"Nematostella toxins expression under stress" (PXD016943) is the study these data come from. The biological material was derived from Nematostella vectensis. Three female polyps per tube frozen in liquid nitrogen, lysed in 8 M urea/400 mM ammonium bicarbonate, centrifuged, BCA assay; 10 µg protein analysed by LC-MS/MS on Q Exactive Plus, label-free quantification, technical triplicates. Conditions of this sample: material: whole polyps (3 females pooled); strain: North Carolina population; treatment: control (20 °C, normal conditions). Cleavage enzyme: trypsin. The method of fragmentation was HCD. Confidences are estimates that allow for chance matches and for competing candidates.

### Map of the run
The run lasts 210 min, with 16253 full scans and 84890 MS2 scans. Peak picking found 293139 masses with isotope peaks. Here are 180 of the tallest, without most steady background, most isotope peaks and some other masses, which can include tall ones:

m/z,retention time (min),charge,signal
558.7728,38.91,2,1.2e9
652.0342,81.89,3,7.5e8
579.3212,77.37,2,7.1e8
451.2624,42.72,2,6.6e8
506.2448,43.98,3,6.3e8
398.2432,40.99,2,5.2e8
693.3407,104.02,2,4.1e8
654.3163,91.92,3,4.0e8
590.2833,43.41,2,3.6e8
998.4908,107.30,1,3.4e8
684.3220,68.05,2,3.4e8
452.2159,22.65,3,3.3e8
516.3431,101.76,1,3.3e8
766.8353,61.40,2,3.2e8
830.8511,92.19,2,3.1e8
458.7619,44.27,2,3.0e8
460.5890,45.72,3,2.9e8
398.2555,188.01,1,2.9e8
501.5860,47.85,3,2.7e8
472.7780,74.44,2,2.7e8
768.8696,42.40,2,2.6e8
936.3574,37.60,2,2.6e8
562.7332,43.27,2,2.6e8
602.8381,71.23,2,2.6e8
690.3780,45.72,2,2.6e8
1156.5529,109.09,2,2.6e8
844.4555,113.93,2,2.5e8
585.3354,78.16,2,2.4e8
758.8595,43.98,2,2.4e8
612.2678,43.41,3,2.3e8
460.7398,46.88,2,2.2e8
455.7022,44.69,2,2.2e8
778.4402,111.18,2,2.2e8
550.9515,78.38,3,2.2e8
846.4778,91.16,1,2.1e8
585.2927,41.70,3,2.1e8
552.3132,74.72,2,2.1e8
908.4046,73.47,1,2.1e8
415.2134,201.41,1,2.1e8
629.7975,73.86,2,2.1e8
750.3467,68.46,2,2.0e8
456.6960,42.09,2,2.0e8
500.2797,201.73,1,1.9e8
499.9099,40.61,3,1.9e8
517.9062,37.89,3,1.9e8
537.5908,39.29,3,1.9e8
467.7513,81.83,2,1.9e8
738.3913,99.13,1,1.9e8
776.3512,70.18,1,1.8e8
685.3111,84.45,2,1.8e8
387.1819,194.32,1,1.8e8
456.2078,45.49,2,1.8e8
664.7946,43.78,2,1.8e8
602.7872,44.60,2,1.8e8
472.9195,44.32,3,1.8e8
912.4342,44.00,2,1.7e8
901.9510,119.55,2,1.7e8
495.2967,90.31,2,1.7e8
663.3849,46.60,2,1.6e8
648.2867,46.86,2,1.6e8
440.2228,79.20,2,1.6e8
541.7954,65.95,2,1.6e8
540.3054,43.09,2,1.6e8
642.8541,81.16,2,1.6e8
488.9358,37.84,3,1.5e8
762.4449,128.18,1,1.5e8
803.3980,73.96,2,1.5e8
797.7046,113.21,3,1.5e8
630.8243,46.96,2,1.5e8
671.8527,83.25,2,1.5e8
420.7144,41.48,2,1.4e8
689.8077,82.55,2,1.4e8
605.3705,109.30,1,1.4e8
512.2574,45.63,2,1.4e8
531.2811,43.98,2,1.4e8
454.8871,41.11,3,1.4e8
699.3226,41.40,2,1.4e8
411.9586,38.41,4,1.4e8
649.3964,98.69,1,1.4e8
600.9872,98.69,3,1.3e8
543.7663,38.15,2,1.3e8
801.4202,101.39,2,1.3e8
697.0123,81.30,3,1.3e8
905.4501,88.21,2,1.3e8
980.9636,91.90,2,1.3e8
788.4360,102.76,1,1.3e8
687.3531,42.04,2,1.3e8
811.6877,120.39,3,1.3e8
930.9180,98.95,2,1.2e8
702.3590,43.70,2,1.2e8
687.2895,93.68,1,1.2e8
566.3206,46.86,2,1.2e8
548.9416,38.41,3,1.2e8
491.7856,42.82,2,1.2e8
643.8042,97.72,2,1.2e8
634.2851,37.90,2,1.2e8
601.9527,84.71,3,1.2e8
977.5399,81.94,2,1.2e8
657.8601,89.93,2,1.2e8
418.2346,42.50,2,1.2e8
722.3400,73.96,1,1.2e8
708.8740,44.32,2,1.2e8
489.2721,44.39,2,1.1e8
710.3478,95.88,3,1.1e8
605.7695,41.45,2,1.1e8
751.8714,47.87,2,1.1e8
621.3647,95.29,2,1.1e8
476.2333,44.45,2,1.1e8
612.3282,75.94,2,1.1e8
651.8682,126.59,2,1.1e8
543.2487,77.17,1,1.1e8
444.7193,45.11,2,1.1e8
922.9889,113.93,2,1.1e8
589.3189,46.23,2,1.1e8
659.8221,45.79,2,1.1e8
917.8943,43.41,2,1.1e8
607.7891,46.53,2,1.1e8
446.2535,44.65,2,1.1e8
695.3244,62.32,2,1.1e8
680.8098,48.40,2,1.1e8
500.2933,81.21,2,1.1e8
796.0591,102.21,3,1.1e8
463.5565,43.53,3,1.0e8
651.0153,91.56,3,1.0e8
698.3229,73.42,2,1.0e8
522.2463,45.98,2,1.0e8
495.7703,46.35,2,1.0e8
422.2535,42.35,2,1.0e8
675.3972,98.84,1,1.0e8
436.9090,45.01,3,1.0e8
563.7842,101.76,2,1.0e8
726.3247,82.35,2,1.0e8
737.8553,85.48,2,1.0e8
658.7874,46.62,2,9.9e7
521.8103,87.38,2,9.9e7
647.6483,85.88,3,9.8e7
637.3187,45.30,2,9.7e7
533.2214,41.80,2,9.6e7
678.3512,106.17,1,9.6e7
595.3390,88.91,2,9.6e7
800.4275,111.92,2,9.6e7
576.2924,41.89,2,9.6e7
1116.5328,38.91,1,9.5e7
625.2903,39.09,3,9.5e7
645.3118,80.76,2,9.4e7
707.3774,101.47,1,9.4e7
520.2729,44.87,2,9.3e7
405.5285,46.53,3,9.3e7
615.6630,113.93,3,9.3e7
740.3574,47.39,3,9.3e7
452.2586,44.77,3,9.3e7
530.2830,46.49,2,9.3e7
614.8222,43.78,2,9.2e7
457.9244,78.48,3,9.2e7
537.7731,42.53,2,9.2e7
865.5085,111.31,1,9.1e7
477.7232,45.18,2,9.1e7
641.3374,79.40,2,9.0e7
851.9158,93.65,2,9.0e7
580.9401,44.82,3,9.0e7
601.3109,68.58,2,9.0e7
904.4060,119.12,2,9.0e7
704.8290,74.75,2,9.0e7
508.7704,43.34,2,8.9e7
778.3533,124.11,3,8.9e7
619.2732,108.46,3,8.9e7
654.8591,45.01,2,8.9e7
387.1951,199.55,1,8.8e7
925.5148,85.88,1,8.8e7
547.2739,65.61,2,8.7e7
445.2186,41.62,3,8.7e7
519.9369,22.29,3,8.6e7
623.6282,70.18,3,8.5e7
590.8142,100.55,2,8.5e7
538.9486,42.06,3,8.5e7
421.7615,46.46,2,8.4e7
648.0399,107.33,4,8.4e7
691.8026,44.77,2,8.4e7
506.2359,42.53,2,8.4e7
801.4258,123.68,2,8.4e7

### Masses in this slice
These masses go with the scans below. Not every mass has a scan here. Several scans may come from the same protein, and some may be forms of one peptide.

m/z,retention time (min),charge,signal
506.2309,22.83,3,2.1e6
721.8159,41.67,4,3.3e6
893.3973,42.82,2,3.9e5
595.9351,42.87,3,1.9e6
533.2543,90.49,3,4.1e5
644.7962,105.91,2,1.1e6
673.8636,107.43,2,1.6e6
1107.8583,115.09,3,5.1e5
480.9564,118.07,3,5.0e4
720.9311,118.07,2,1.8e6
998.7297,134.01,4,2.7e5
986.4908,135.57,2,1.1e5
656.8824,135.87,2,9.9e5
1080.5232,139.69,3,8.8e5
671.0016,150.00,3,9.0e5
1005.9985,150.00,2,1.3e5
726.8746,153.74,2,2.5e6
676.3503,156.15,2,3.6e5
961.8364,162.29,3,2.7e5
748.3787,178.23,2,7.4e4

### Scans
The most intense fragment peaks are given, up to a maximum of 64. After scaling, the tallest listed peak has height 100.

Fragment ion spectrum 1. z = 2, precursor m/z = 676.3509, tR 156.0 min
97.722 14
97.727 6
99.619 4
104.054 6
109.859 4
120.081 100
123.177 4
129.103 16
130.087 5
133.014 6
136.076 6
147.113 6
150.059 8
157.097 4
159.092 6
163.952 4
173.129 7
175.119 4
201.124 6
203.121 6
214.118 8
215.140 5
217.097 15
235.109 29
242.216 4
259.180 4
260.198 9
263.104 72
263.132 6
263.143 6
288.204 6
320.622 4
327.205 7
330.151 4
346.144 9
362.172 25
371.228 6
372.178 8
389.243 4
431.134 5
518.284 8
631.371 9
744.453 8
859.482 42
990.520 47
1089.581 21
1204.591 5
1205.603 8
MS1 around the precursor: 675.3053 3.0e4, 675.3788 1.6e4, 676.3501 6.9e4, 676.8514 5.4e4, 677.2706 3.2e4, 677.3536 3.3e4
Peak identities: {"y1 +K": 147.113, "y2 +L": 260.198, "y3 +E": 389.243, "y4 +E": 518.284, "y5 +I": 631.371, "y6 +I": 744.453, "y7 +D": 859.482, "y8 +M": 990.520, "y9 +V": 1089.581, "b2 +FD": 263.104, "b3 +V": 362.172, "y1-H2O": 129.103, "y1-NH3": 130.087, "y3-H2O": 371.228, "a2": 235.109, "internal DVM": 346.144, "internal IEE": 372.178, "imm M": 104.054, "imm F": 120.081}
What it could be:
1. FDVMDIIEELK: 0.99

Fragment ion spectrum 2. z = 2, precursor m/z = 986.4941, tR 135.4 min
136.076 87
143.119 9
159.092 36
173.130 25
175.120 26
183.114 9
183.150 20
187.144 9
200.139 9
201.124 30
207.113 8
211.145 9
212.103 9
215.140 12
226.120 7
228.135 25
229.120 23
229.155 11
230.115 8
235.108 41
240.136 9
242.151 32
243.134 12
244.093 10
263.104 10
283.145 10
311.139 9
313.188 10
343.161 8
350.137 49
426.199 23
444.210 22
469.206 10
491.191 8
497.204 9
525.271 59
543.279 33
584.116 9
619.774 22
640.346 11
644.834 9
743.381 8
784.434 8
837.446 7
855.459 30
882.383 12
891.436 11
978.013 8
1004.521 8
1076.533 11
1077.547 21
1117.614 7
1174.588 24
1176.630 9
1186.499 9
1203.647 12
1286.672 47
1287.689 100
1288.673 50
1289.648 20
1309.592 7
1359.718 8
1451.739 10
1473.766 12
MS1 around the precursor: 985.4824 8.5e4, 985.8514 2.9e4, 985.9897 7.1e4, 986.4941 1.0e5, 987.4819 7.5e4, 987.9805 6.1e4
Peak identities: {"y11": 1076.533, "y13 +PI": 1286.672, "b3 +GEY": 350.137, "b4 +F": 497.204, "a4": 469.206, "imm Y": 136.076, "imm W": 159.092}
What it could be:
1. GEYFWPIGDTGAWTGALK picked at isotope +3: 0.35

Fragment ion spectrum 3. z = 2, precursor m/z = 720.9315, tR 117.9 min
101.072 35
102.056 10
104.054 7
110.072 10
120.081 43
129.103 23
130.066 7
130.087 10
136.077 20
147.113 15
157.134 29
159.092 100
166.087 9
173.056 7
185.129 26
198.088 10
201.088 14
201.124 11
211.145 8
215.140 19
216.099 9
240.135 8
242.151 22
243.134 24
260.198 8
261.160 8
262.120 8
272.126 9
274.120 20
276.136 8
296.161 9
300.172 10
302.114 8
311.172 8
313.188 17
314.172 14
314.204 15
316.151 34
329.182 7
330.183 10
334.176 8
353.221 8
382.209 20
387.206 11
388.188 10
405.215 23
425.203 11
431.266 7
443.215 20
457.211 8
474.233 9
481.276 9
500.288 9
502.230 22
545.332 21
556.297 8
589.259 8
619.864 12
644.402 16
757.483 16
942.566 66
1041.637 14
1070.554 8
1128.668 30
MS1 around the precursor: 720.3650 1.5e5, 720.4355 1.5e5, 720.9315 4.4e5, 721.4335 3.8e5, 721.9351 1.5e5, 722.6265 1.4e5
Peak identities: {"y1 +K": 147.113, "y2 +L": 260.198, "y5 +GEV": 545.332, "y6 +V": 644.402, "y7 +I": 757.483, "y9 +GQ": 942.566, "y10 +V": 1041.637, "y11 +S": 1128.668, "b2 +AL": 185.129, "b3 +Q": 313.188, "y1-H2O": 129.103, "y1-NH3": 130.087, "y12-H2O 2+": 619.864, "b3-NH3": 296.161, "b4-H2O": 382.209, "b5-H2O": 481.276, "a2": 157.134, "internal LQS-H2O": 311.172, "internal LQS": 329.182, "imm Q": 101.072, "imm E": 102.056}
What it could be:
1. ALQSVGQIVGEVLK: 0.99

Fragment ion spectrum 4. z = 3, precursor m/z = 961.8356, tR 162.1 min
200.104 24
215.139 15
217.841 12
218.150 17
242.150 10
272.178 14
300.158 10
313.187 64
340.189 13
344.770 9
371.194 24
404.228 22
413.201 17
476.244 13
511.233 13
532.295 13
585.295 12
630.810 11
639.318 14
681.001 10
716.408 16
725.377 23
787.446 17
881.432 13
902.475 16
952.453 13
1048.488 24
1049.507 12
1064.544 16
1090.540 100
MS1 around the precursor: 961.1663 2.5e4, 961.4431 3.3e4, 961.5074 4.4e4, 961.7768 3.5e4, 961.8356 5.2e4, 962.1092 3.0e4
Peak identities: {"y2 +AK": 218.150, "y3 +W": 404.228, "y4 +Q": 532.295, "y6 +AL": 716.408, "y7 +A": 787.446, "y8 +D": 902.475, "y10 +GM": 1090.540, "b2 +QA": 200.104, "b3 +L": 313.187, "b7": 725.377, "b10 +PEL": 1064.544, "internal LQ": 242.150, "internal ALD": 300.158, "internal PEL": 340.189, "internal DAAL": 371.194, "internal PLSD": 413.201}
What it could be:
1. QALPLSDPELALDSELVGMDAALQWAK picked at isotope +2: 0.90

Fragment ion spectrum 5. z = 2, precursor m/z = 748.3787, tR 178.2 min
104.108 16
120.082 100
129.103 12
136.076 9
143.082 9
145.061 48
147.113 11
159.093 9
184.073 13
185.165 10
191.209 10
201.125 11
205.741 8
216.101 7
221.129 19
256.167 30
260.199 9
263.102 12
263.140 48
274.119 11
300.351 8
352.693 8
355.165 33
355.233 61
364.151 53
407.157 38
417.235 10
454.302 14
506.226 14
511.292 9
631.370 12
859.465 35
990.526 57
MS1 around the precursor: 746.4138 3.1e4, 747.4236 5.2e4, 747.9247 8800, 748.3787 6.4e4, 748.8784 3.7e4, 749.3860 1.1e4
Relative to scan 1, this peptide measures about 144.06 Da heavier. Recurring here: scan 1's y1, y2, y5, y7 and y8. Shifted by that mass: scan 1's b2 to 407.157 (b3 here), b3 to 506.226 (b4 here).
Peak identities: {"y1 +K": 147.113, "y2 +L": 260.199, "y5 +IEE": 631.370, "y7 +DI": 859.465, "y8 +M": 990.526, "b1 +(+43.01)-T": 145.061, "b3 +FD": 407.157, "b4 +V": 506.226, "y1-H2O": 129.103, "b2-H2O": 274.119, "internal FD": 263.102, "imm F": 120.082}
What it could be:
1. (+43.01)-TFDVMDIIEELK: 0.90

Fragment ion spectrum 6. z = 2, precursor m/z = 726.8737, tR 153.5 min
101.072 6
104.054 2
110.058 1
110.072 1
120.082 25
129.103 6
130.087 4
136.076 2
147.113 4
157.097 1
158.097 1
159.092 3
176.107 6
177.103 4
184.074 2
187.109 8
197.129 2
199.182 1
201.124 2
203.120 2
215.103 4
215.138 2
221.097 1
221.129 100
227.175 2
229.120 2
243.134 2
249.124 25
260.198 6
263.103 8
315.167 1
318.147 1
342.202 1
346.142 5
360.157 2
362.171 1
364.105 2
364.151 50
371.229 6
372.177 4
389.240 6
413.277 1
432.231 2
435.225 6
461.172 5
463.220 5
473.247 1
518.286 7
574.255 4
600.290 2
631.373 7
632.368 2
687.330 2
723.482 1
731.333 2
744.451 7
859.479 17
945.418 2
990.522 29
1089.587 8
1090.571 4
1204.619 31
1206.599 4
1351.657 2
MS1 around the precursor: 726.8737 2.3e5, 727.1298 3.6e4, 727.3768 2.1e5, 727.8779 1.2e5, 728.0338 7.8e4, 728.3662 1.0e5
Compared with scan 5, this peptide measures about 43.01 Da lighter. Shared peaks include that scan's y1, y2, y5, y7 and y8. Shifted by that mass: scan 5's b3 to 364.151, b4 to 463.220.
Peak identities: {"y1 +K": 147.113, "y2 +L": 260.198, "y3 +E": 389.240, "y4 +E": 518.286, "y5 +I": 631.373, "y6 +I": 744.451, "y7 +D": 859.479, "y8 +M": 990.522, "y9 +V": 1089.587, "y10 +D": 1204.619, "b2 +TF": 249.124, "b3 +D": 364.151, "b4 +V": 463.220, "y1-H2O": 129.103, "y1-NH3": 130.087, "y3-H2O": 371.229, "b3-H2O": 346.142, "a2": 221.129, "a4": 435.225, "internal DV-CO": 187.109, "internal II-CO": 199.182, "internal DI-CO": 201.124, "internal DV": 215.103, "internal IE-CO": 215.138, "internal II": 227.175, "internal DI": 229.120, "internal IE": 243.134, "internal FD": 263.103, "internal DII": 342.202, "internal MDI": 360.157, "internal FDV": 362.171, "internal IEE": 372.177, "internal DVMD": 461.172, "internal MDII": 473.247, "imm M": 104.054, "imm F": 120.082}
What it could be:
1. TFDVMDIIEELK: 0.99

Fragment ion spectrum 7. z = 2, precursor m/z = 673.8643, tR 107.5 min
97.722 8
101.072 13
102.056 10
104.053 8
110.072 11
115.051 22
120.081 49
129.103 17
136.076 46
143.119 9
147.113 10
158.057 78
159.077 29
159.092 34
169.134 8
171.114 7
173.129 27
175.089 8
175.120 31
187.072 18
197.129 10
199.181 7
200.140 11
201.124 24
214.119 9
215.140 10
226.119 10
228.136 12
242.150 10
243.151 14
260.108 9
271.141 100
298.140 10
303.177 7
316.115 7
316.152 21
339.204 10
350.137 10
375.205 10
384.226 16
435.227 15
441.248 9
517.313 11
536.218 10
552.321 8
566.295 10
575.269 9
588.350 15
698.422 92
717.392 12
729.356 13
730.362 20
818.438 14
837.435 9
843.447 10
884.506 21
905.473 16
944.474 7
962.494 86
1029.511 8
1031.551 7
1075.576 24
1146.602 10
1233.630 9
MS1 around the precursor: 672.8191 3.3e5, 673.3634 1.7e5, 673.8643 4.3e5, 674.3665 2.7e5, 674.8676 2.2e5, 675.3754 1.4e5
Peak identities: {"y1 +K": 147.113, "y7": 698.422, "y8 +W": 884.506, "y10 +DF": 1146.602, "y11 +S": 1233.630, "b2 +IS": 201.124, "b3 +D": 316.152, "y1-H2O": 129.103, "b3-H2O": 298.140, "a2": 173.129, "internal SDF": 350.137, "internal SDFW": 536.218, "imm Q": 101.072, "imm F": 120.081, "imm W": 159.092}
What it could be:
1. ISDFWPGLQGVK: 0.99

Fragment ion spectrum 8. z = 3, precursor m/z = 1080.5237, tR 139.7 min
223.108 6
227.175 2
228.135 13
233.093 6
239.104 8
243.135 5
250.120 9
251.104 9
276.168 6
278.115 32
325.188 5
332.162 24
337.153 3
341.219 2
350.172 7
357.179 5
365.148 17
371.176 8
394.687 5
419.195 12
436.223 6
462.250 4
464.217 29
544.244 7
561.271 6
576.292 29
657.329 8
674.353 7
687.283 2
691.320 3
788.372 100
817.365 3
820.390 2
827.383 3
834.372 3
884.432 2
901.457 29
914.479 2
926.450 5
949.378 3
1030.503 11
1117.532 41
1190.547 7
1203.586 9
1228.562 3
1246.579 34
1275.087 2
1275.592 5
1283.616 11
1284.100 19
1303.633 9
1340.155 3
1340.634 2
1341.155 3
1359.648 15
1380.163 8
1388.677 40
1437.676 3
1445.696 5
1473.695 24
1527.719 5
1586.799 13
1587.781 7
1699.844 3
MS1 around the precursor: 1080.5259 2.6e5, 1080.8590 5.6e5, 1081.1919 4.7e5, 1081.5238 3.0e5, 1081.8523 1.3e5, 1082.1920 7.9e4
Peak identities: {"y2 +TR": 276.168, "y3 +W": 462.250, "y4 +N": 576.292, "y5 +D": 691.320, "y6 +P": 788.372, "y6 2+": 394.687, "y7 +L": 901.457, "y8 +E": 1030.503, "y9 +S": 1117.532, "y10 +E": 1246.579, "y11 +L": 1359.648, "y12 +N": 1473.695, "y13 +L": 1586.799, "y14 +L": 1699.844, "y15 2+ +K": 914.479, "y20 2+": 1203.586, "y21 2+ +C(+57.02)": 1283.616, "y22 2+ +I": 1340.155, "y23 2+ +P": 1388.677, "y24 2+ +N": 1445.696, "b3 +VSY": 350.172, "b4 +N": 464.217, "b5 +P": 561.271, "b6 +I": 674.353, "b7 +C(+57.02)": 834.372, "b14 2+": 827.383, "y5-H2O 2+": 337.153, "y7-NH3": 884.432, "y10-H2O": 1228.562, "y21-NH3 2+": 1275.087, "y23-NH3 2+": 1380.163, "b3-H2O": 332.162, "b5-NH3": 544.244, "b6-NH3": 657.329, "b7-NH3": 817.365, "a4": 436.223, "internal SY-CO": 223.108, "internal LL": 227.175, "internal LN": 228.135, "internal SY-H2O": 233.093, "internal LE": 243.135, "internal YN-CO": 250.120, "internal SY": 251.104, "internal YN": 278.115, "internal NPI": 325.188, "internal LLN": 341.219, "internal NLE": 357.179, "internal SYN": 365.148, "internal PIC(+57.02)": 371.176, "internal PIC(+57.02)SND": 687.283, "y21-NH3 2+ M+1": 1275.592}
What it could be:
1. VSYNPIC(+57.02)SNDFDKLLNLESELPDNWTR: 0.99

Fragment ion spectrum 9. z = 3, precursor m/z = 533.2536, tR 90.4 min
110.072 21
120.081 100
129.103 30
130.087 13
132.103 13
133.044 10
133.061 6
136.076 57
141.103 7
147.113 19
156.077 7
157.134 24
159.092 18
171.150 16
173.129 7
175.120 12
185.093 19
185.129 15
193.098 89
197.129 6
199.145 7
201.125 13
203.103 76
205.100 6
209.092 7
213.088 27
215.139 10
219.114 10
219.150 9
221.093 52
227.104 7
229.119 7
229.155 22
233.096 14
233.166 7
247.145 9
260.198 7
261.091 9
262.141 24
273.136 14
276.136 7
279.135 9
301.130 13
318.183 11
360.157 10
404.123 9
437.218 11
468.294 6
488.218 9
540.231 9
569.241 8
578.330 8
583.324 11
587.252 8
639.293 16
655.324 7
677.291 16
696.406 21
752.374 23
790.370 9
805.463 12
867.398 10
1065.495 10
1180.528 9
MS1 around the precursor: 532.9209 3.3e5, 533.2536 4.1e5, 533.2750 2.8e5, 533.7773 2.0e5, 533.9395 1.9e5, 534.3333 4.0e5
Peak identities: {"y1 +K": 147.113, "y2 +D": 262.141, "y4 +YD": 540.231, "y5 +H": 677.291, "y6 +L": 790.370, "y8 +FQ": 1065.495, "y9 +D": 1180.528, "y10 2+ +P": 639.293, "b2 +GY": 221.093, "y1-H2O": 129.103, "y1-NH3": 130.087, "a2": 193.098, "internal PD-CO": 185.093, "internal VP": 197.129, "internal PD": 213.088, "internal HY-CO": 273.136, "internal FQ": 276.136, "internal HY": 301.130, "internal PDF": 360.157, "internal PDFQ": 488.218, "imm H": 110.072, "imm F": 120.081, "imm Y": 136.076}
What it could be:
1. GYVPDFQLHYDDK picked at isotope +1: 0.99

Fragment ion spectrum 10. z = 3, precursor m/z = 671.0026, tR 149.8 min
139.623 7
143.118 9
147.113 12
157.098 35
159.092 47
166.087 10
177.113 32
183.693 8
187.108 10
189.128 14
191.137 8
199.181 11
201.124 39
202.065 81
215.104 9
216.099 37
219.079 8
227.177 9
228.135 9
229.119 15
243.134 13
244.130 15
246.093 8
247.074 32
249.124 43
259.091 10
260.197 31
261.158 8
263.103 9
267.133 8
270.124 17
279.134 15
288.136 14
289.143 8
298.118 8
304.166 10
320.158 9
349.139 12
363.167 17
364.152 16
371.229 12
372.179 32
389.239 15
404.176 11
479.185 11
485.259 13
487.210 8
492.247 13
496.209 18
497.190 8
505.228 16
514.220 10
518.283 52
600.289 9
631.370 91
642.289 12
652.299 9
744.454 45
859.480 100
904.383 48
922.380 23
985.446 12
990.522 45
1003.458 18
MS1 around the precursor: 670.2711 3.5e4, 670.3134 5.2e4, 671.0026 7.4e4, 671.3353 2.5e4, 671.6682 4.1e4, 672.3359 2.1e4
Relative to scan 6, the neutral mass is about 558.25 Da heavier. Recurring here: scan 6's y1, y2, y3, y4, y5, y6, y7 and y8.
Peak identities: {"y1 +K": 147.113, "y2 +L": 260.197, "y3 +E": 389.239, "y4 +E": 518.283, "y5 +I": 631.370, "y6 +I": 744.454, "y7 +D": 859.480, "y8 +M": 990.522, "y3-H2O": 371.229, "b2-H2O": 298.118, "b5-H2O": 642.289, "b7-H2O": 904.383, "b8-H2O": 1003.458, "a2": 288.136, "internal DV-CO": 187.108, "internal II-CO": 199.181, "internal DI-CO": 201.124, "internal DV": 215.104, "internal MD-CO": 219.079, "internal II": 227.177, "internal DI": 229.119, "internal IE": 243.134, "internal DK": 244.130, "internal MD": 247.074, "internal TF": 249.124, "internal EE": 259.091, "internal FD": 263.103, "internal TFD": 364.152, "internal IEE": 372.179, "internal IIEE": 485.259, "internal DKTF": 492.247, "imm W": 159.092}
What it could be:
1. EWDKTFDVMDIIEELK: 0.99

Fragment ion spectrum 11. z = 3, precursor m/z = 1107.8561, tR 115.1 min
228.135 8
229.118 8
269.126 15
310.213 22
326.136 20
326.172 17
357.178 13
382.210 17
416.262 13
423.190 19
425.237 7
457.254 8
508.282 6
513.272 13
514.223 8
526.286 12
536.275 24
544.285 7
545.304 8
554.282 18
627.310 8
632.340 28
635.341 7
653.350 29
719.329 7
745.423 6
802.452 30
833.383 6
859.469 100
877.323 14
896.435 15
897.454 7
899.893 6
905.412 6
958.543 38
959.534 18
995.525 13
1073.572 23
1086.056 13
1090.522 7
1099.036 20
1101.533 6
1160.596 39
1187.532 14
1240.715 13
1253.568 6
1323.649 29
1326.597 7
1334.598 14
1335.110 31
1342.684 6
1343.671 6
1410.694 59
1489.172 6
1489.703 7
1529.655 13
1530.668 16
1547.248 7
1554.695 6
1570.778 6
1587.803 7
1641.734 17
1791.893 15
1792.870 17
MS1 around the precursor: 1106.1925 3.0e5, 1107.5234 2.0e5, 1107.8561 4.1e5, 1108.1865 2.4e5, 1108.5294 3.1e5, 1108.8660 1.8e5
Peak identities: {"y3 +QIR": 416.262, "y4 +E": 545.304, "y5 +S": 632.340, "y6 +L": 745.423, "y7 +G": 802.452, "y8 +G": 859.469, "y9 +V": 958.543, "y10 +D": 1073.572, "y11 +S": 1160.596, "y12 +Y": 1323.649, "y13 +S": 1410.694, "y17": 1791.893, "y17 2+": 896.435, "y23 2+": 1253.568, "y24 2+ +Y": 1335.110, "y27 2+ +PLV": 1489.703, "b2 +EV": 229.118, "b5 +DPL": 554.282, "b6 +V": 653.350, "b13": 1530.668, "b16 2+ +PGN": 899.893, "y22-NH3 2+": 1187.532, "y24-NH3 2+": 1326.597, "b3-H2O": 326.136, "b4-H2O": 423.190, "b5-H2O": 536.275, "b6-H2O": 635.341, "internal NI": 228.135, "internal PGN": 269.126, "internal PLV": 310.213, "internal DPL": 326.172, "internal PGNI": 382.210}
What it could be:
1. EVDPLVYN(+0.98)MSHEDPGNISYSDVGGLSEQIR: 0.55
2. EVDPLVYNMSHEDPGN(+0.98)ISYSDVGGLSEQIR: 0.35
The doubt is over which residue is modified.

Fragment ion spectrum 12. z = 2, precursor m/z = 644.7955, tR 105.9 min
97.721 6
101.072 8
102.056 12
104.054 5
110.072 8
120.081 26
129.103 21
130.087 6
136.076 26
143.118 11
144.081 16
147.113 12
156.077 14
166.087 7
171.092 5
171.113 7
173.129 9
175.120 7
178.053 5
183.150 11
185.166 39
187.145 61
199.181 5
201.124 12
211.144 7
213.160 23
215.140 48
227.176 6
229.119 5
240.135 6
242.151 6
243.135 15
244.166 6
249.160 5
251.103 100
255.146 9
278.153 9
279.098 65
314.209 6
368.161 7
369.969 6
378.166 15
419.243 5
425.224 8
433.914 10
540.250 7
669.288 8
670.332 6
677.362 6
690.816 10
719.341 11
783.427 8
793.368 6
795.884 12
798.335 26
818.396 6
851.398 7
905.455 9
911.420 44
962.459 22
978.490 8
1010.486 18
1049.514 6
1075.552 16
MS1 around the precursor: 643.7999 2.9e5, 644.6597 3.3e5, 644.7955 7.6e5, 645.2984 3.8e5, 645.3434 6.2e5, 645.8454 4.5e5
Peak identities: {"y1 +K": 147.113, "y2 +M": 278.153, "y3 +F": 425.224, "y4 +D": 540.250, "y5 +E": 669.288, "y6 +E": 798.335, "y7 +I": 911.420, "y8 +V": 1010.486, "b2 +DY": 279.098, "b3 +V": 378.166, "y1-H2O": 129.103, "y1-NH3": 130.087, "a2": 251.103, "imm E": 102.056, "imm M": 104.054, "imm F": 120.081, "imm Y": 136.076}
What it could be:
1. DYVIEEDFMK: 0.99

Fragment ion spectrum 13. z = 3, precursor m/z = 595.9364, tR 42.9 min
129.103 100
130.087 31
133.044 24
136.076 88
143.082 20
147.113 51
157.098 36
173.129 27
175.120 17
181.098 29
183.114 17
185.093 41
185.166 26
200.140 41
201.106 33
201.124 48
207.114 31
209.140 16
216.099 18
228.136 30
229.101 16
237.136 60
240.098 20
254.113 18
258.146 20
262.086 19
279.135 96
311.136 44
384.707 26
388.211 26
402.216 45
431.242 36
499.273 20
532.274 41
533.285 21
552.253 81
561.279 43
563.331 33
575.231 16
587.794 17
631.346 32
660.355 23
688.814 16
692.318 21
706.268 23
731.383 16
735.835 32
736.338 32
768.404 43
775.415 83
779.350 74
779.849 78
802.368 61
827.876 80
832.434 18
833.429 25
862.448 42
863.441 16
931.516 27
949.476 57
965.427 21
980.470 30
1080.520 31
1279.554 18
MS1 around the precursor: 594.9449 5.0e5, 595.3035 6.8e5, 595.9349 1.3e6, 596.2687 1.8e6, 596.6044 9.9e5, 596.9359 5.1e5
Peak identities: {"y2 +PY": 279.135, "y4 +RK": 563.331, "y6 +PD": 775.415, "y6 2+": 388.211, "y7 +S": 862.448, "y8 +S": 949.476, "y9 +M": 1080.520, "y12 2+ +SSE": 692.318, "y13 2+ +S": 735.835, "y14 2+ +S": 779.350, "y15 2+ +P": 827.876, "y15 3+": 552.253, "b2 +MP": 229.101, "b7": 706.268, "y5-H2O": 660.355, "y11-NH3": 1279.554, "a2": 201.106, "internal PSSSSE": 575.231, "imm Y": 136.076, "y13 2+ M+1": 736.338, "y14 2+ M+1": 779.849}
What it could be:
1. MPSSSSEMSSPDRKPY: 0.99

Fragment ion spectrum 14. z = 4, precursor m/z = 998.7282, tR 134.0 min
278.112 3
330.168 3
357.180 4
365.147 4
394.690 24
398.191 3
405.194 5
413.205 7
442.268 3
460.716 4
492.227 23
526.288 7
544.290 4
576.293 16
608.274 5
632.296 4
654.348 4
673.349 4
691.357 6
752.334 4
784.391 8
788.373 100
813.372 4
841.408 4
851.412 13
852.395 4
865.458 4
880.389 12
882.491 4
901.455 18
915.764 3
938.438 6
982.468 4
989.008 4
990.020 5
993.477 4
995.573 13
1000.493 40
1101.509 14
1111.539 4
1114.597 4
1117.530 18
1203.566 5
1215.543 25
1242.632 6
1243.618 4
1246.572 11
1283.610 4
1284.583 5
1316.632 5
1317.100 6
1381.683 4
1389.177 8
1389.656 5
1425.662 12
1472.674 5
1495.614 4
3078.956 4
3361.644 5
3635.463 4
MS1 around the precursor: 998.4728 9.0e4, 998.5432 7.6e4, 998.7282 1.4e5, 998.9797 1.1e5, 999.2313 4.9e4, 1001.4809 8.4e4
Peak identities: {"y4": 576.293, "y6 +PD": 788.373, "y6 2+": 394.690, "y7 +L": 901.455, "y9 +SE": 1117.530, "y10 +E": 1246.572, "y20 2+": 1203.566, "y21 2+ +C(+57.02)": 1283.610, "b4": 492.227, "b6 +PY": 752.334, "b7 +V": 851.412, "b8 +S": 938.438, "b9 +Y": 1101.509, "b10 +N": 1215.543, "b10 2+": 608.274, "b12 +PI": 1425.662, "b22 2+": 1316.632, "b23 3+ +L": 915.764, "b8-H2O 2+": 460.716, "b25-NH3 2+": 1472.674, "internal YN": 278.112, "internal LES": 330.168, "internal NLE": 357.180, "internal SYN": 365.147}
What it could be:
1. HEPQPYVSYNPIC(+57.02)SNDFDKLLNLESELPDNWTR picked at isotope +1: 0.85

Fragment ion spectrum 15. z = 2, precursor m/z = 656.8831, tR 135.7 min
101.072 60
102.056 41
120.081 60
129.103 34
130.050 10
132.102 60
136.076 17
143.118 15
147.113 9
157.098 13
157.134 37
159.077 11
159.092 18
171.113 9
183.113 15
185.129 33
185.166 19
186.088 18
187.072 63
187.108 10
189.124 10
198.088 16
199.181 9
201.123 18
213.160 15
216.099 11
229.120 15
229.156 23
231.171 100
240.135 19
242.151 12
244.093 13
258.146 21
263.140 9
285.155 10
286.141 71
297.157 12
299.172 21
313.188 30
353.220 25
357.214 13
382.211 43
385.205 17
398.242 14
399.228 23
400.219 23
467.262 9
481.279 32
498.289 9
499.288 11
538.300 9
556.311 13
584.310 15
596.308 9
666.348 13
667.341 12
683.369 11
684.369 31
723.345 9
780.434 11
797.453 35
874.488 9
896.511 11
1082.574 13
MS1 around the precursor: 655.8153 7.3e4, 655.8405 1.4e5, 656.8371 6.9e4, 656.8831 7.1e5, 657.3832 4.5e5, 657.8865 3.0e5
Relative to scan 3, this peptide measures about 128.10 Da lighter. Shared peaks include that scan's b2 and b3. Moved by the same mass: that scan's y2 to 132.102 (y1 here).
Peak identities: {"y1 +L": 132.102, "y2 +V": 231.171, "b2 +AL": 185.129, "b3 +Q": 313.188, "b4 +S": 400.219, "b5 +V": 499.288, "b6 +G": 556.311, "b7 +Q": 684.369, "b8 +I": 797.453, "y2-H2O": 213.160, "y4-H2O": 399.228, "y5-H2O": 498.289, "b4-H2O": 382.211, "b5-H2O": 481.279, "b6-H2O": 538.300, "b7-NH3": 667.341, "b8-NH3": 780.434, "a2": 157.134, "internal VGQ": 285.155, "internal VGE": 286.141, "internal GQI": 299.172, "internal VGQI": 398.242, "imm Q": 101.072, "imm E": 102.056}
What it could be:
1. ALQSVGQIVGEVL: 0.99

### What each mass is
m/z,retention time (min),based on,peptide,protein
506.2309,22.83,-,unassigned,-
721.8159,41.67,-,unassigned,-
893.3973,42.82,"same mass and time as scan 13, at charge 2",MPSSSSEMSSPDRKPY,START domain-containing protein (A7RUB3)
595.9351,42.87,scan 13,MPSSSSEMSSPDRKPY,START domain-containing protein (A7RUB3)
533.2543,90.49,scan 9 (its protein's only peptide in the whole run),GYVPDFQLHYDDK picked at isotope +1,Peptidase metallopeptidase domain-containing protein (A7RJ23) (rests on one peptide)
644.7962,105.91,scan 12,DYVIEEDFMK,AAA+ ATPase domain-containing protein (A7SQ60)
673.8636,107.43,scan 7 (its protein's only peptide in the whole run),ISDFWPGLQGVK,Peptidase metallopeptidase domain-containing protein (A7RJ23) (rests on one peptide)
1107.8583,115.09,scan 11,EVDPLVYN(+0.98)MSHEDPGNISYSDVGGLSEQIR (site uncertain),AAA+ ATPase domain-containing protein (A7SQ60)
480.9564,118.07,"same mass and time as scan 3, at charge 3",ALQSVGQIVGEVLK,AAA+ ATPase domain-containing protein (A7SQ60)
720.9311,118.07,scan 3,ALQSVGQIVGEVLK,AAA+ ATPase domain-containing protein (A7SQ60)
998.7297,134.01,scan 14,HEPQPYVSYNPIC(+57.02)SNDFDKLLNLESELPDNWTR picked at isotope +1,START domain-containing protein (A7RUB3)
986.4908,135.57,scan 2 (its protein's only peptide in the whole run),GEYFWPIGDTGAWTGALK picked at isotope +3 (only a guess),"Peptidase metallopeptidase domain-containing protein (A7RJ23), if the peptide is right (rests on one peptide)"
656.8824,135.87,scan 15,ALQSVGQIVGEVL,AAA+ ATPase domain-containing protein (A7SQ60)
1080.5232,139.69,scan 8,VSYNPIC(+57.02)SNDFDKLLNLESELPDNWTR,START domain-containing protein (A7RUB3)
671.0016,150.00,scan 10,EWDKTFDVMDIIEELK,START domain-containing protein (A7RUB3)
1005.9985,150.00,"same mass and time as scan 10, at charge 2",EWDKTFDVMDIIEELK,START domain-containing protein (A7RUB3)
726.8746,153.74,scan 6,TFDVMDIIEELK,START domain-containing protein (A7RUB3)
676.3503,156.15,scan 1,FDVMDIIEELK,START domain-containing protein (A7RUB3)
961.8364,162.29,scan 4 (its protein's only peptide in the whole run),QALPLSDPELALDSELVGMDAALQWAK picked at isotope +2,Peptidase metallopeptidase domain-containing protein (A7RJ23) (rests on one peptide)
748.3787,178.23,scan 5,(+43.01)-TFDVMDIIEELK,START domain-containing protein (A7RUB3)

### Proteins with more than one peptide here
- Scans 1, 5, 6, 8, 10, 13 and 14: 6 peptides of START domain-containing protein (NEMVEDRAFT_v1g240754, A7RUB3). These scans cover residues 23-55, 103-118 and 245-260 of its 273 residues.
- Scans 3, 11, 12 and 15: 4 peptides of AAA+ ATPase domain-containing protein (NEMVEDRAFT_v1g215693, A7SQ60). These scans cover residues 51-64, 116-145 and 362-371 of its 391 residues.
- Scans 4, 7 and 9: 3 peptides of Peptidase metallopeptidase domain-containing protein (NEMVEDRAFT_v1g32224, A7RJ23). These scans cover residues 248-260, 339-350 and 385-411 of its 511 residues. Scan 2 may belong here too.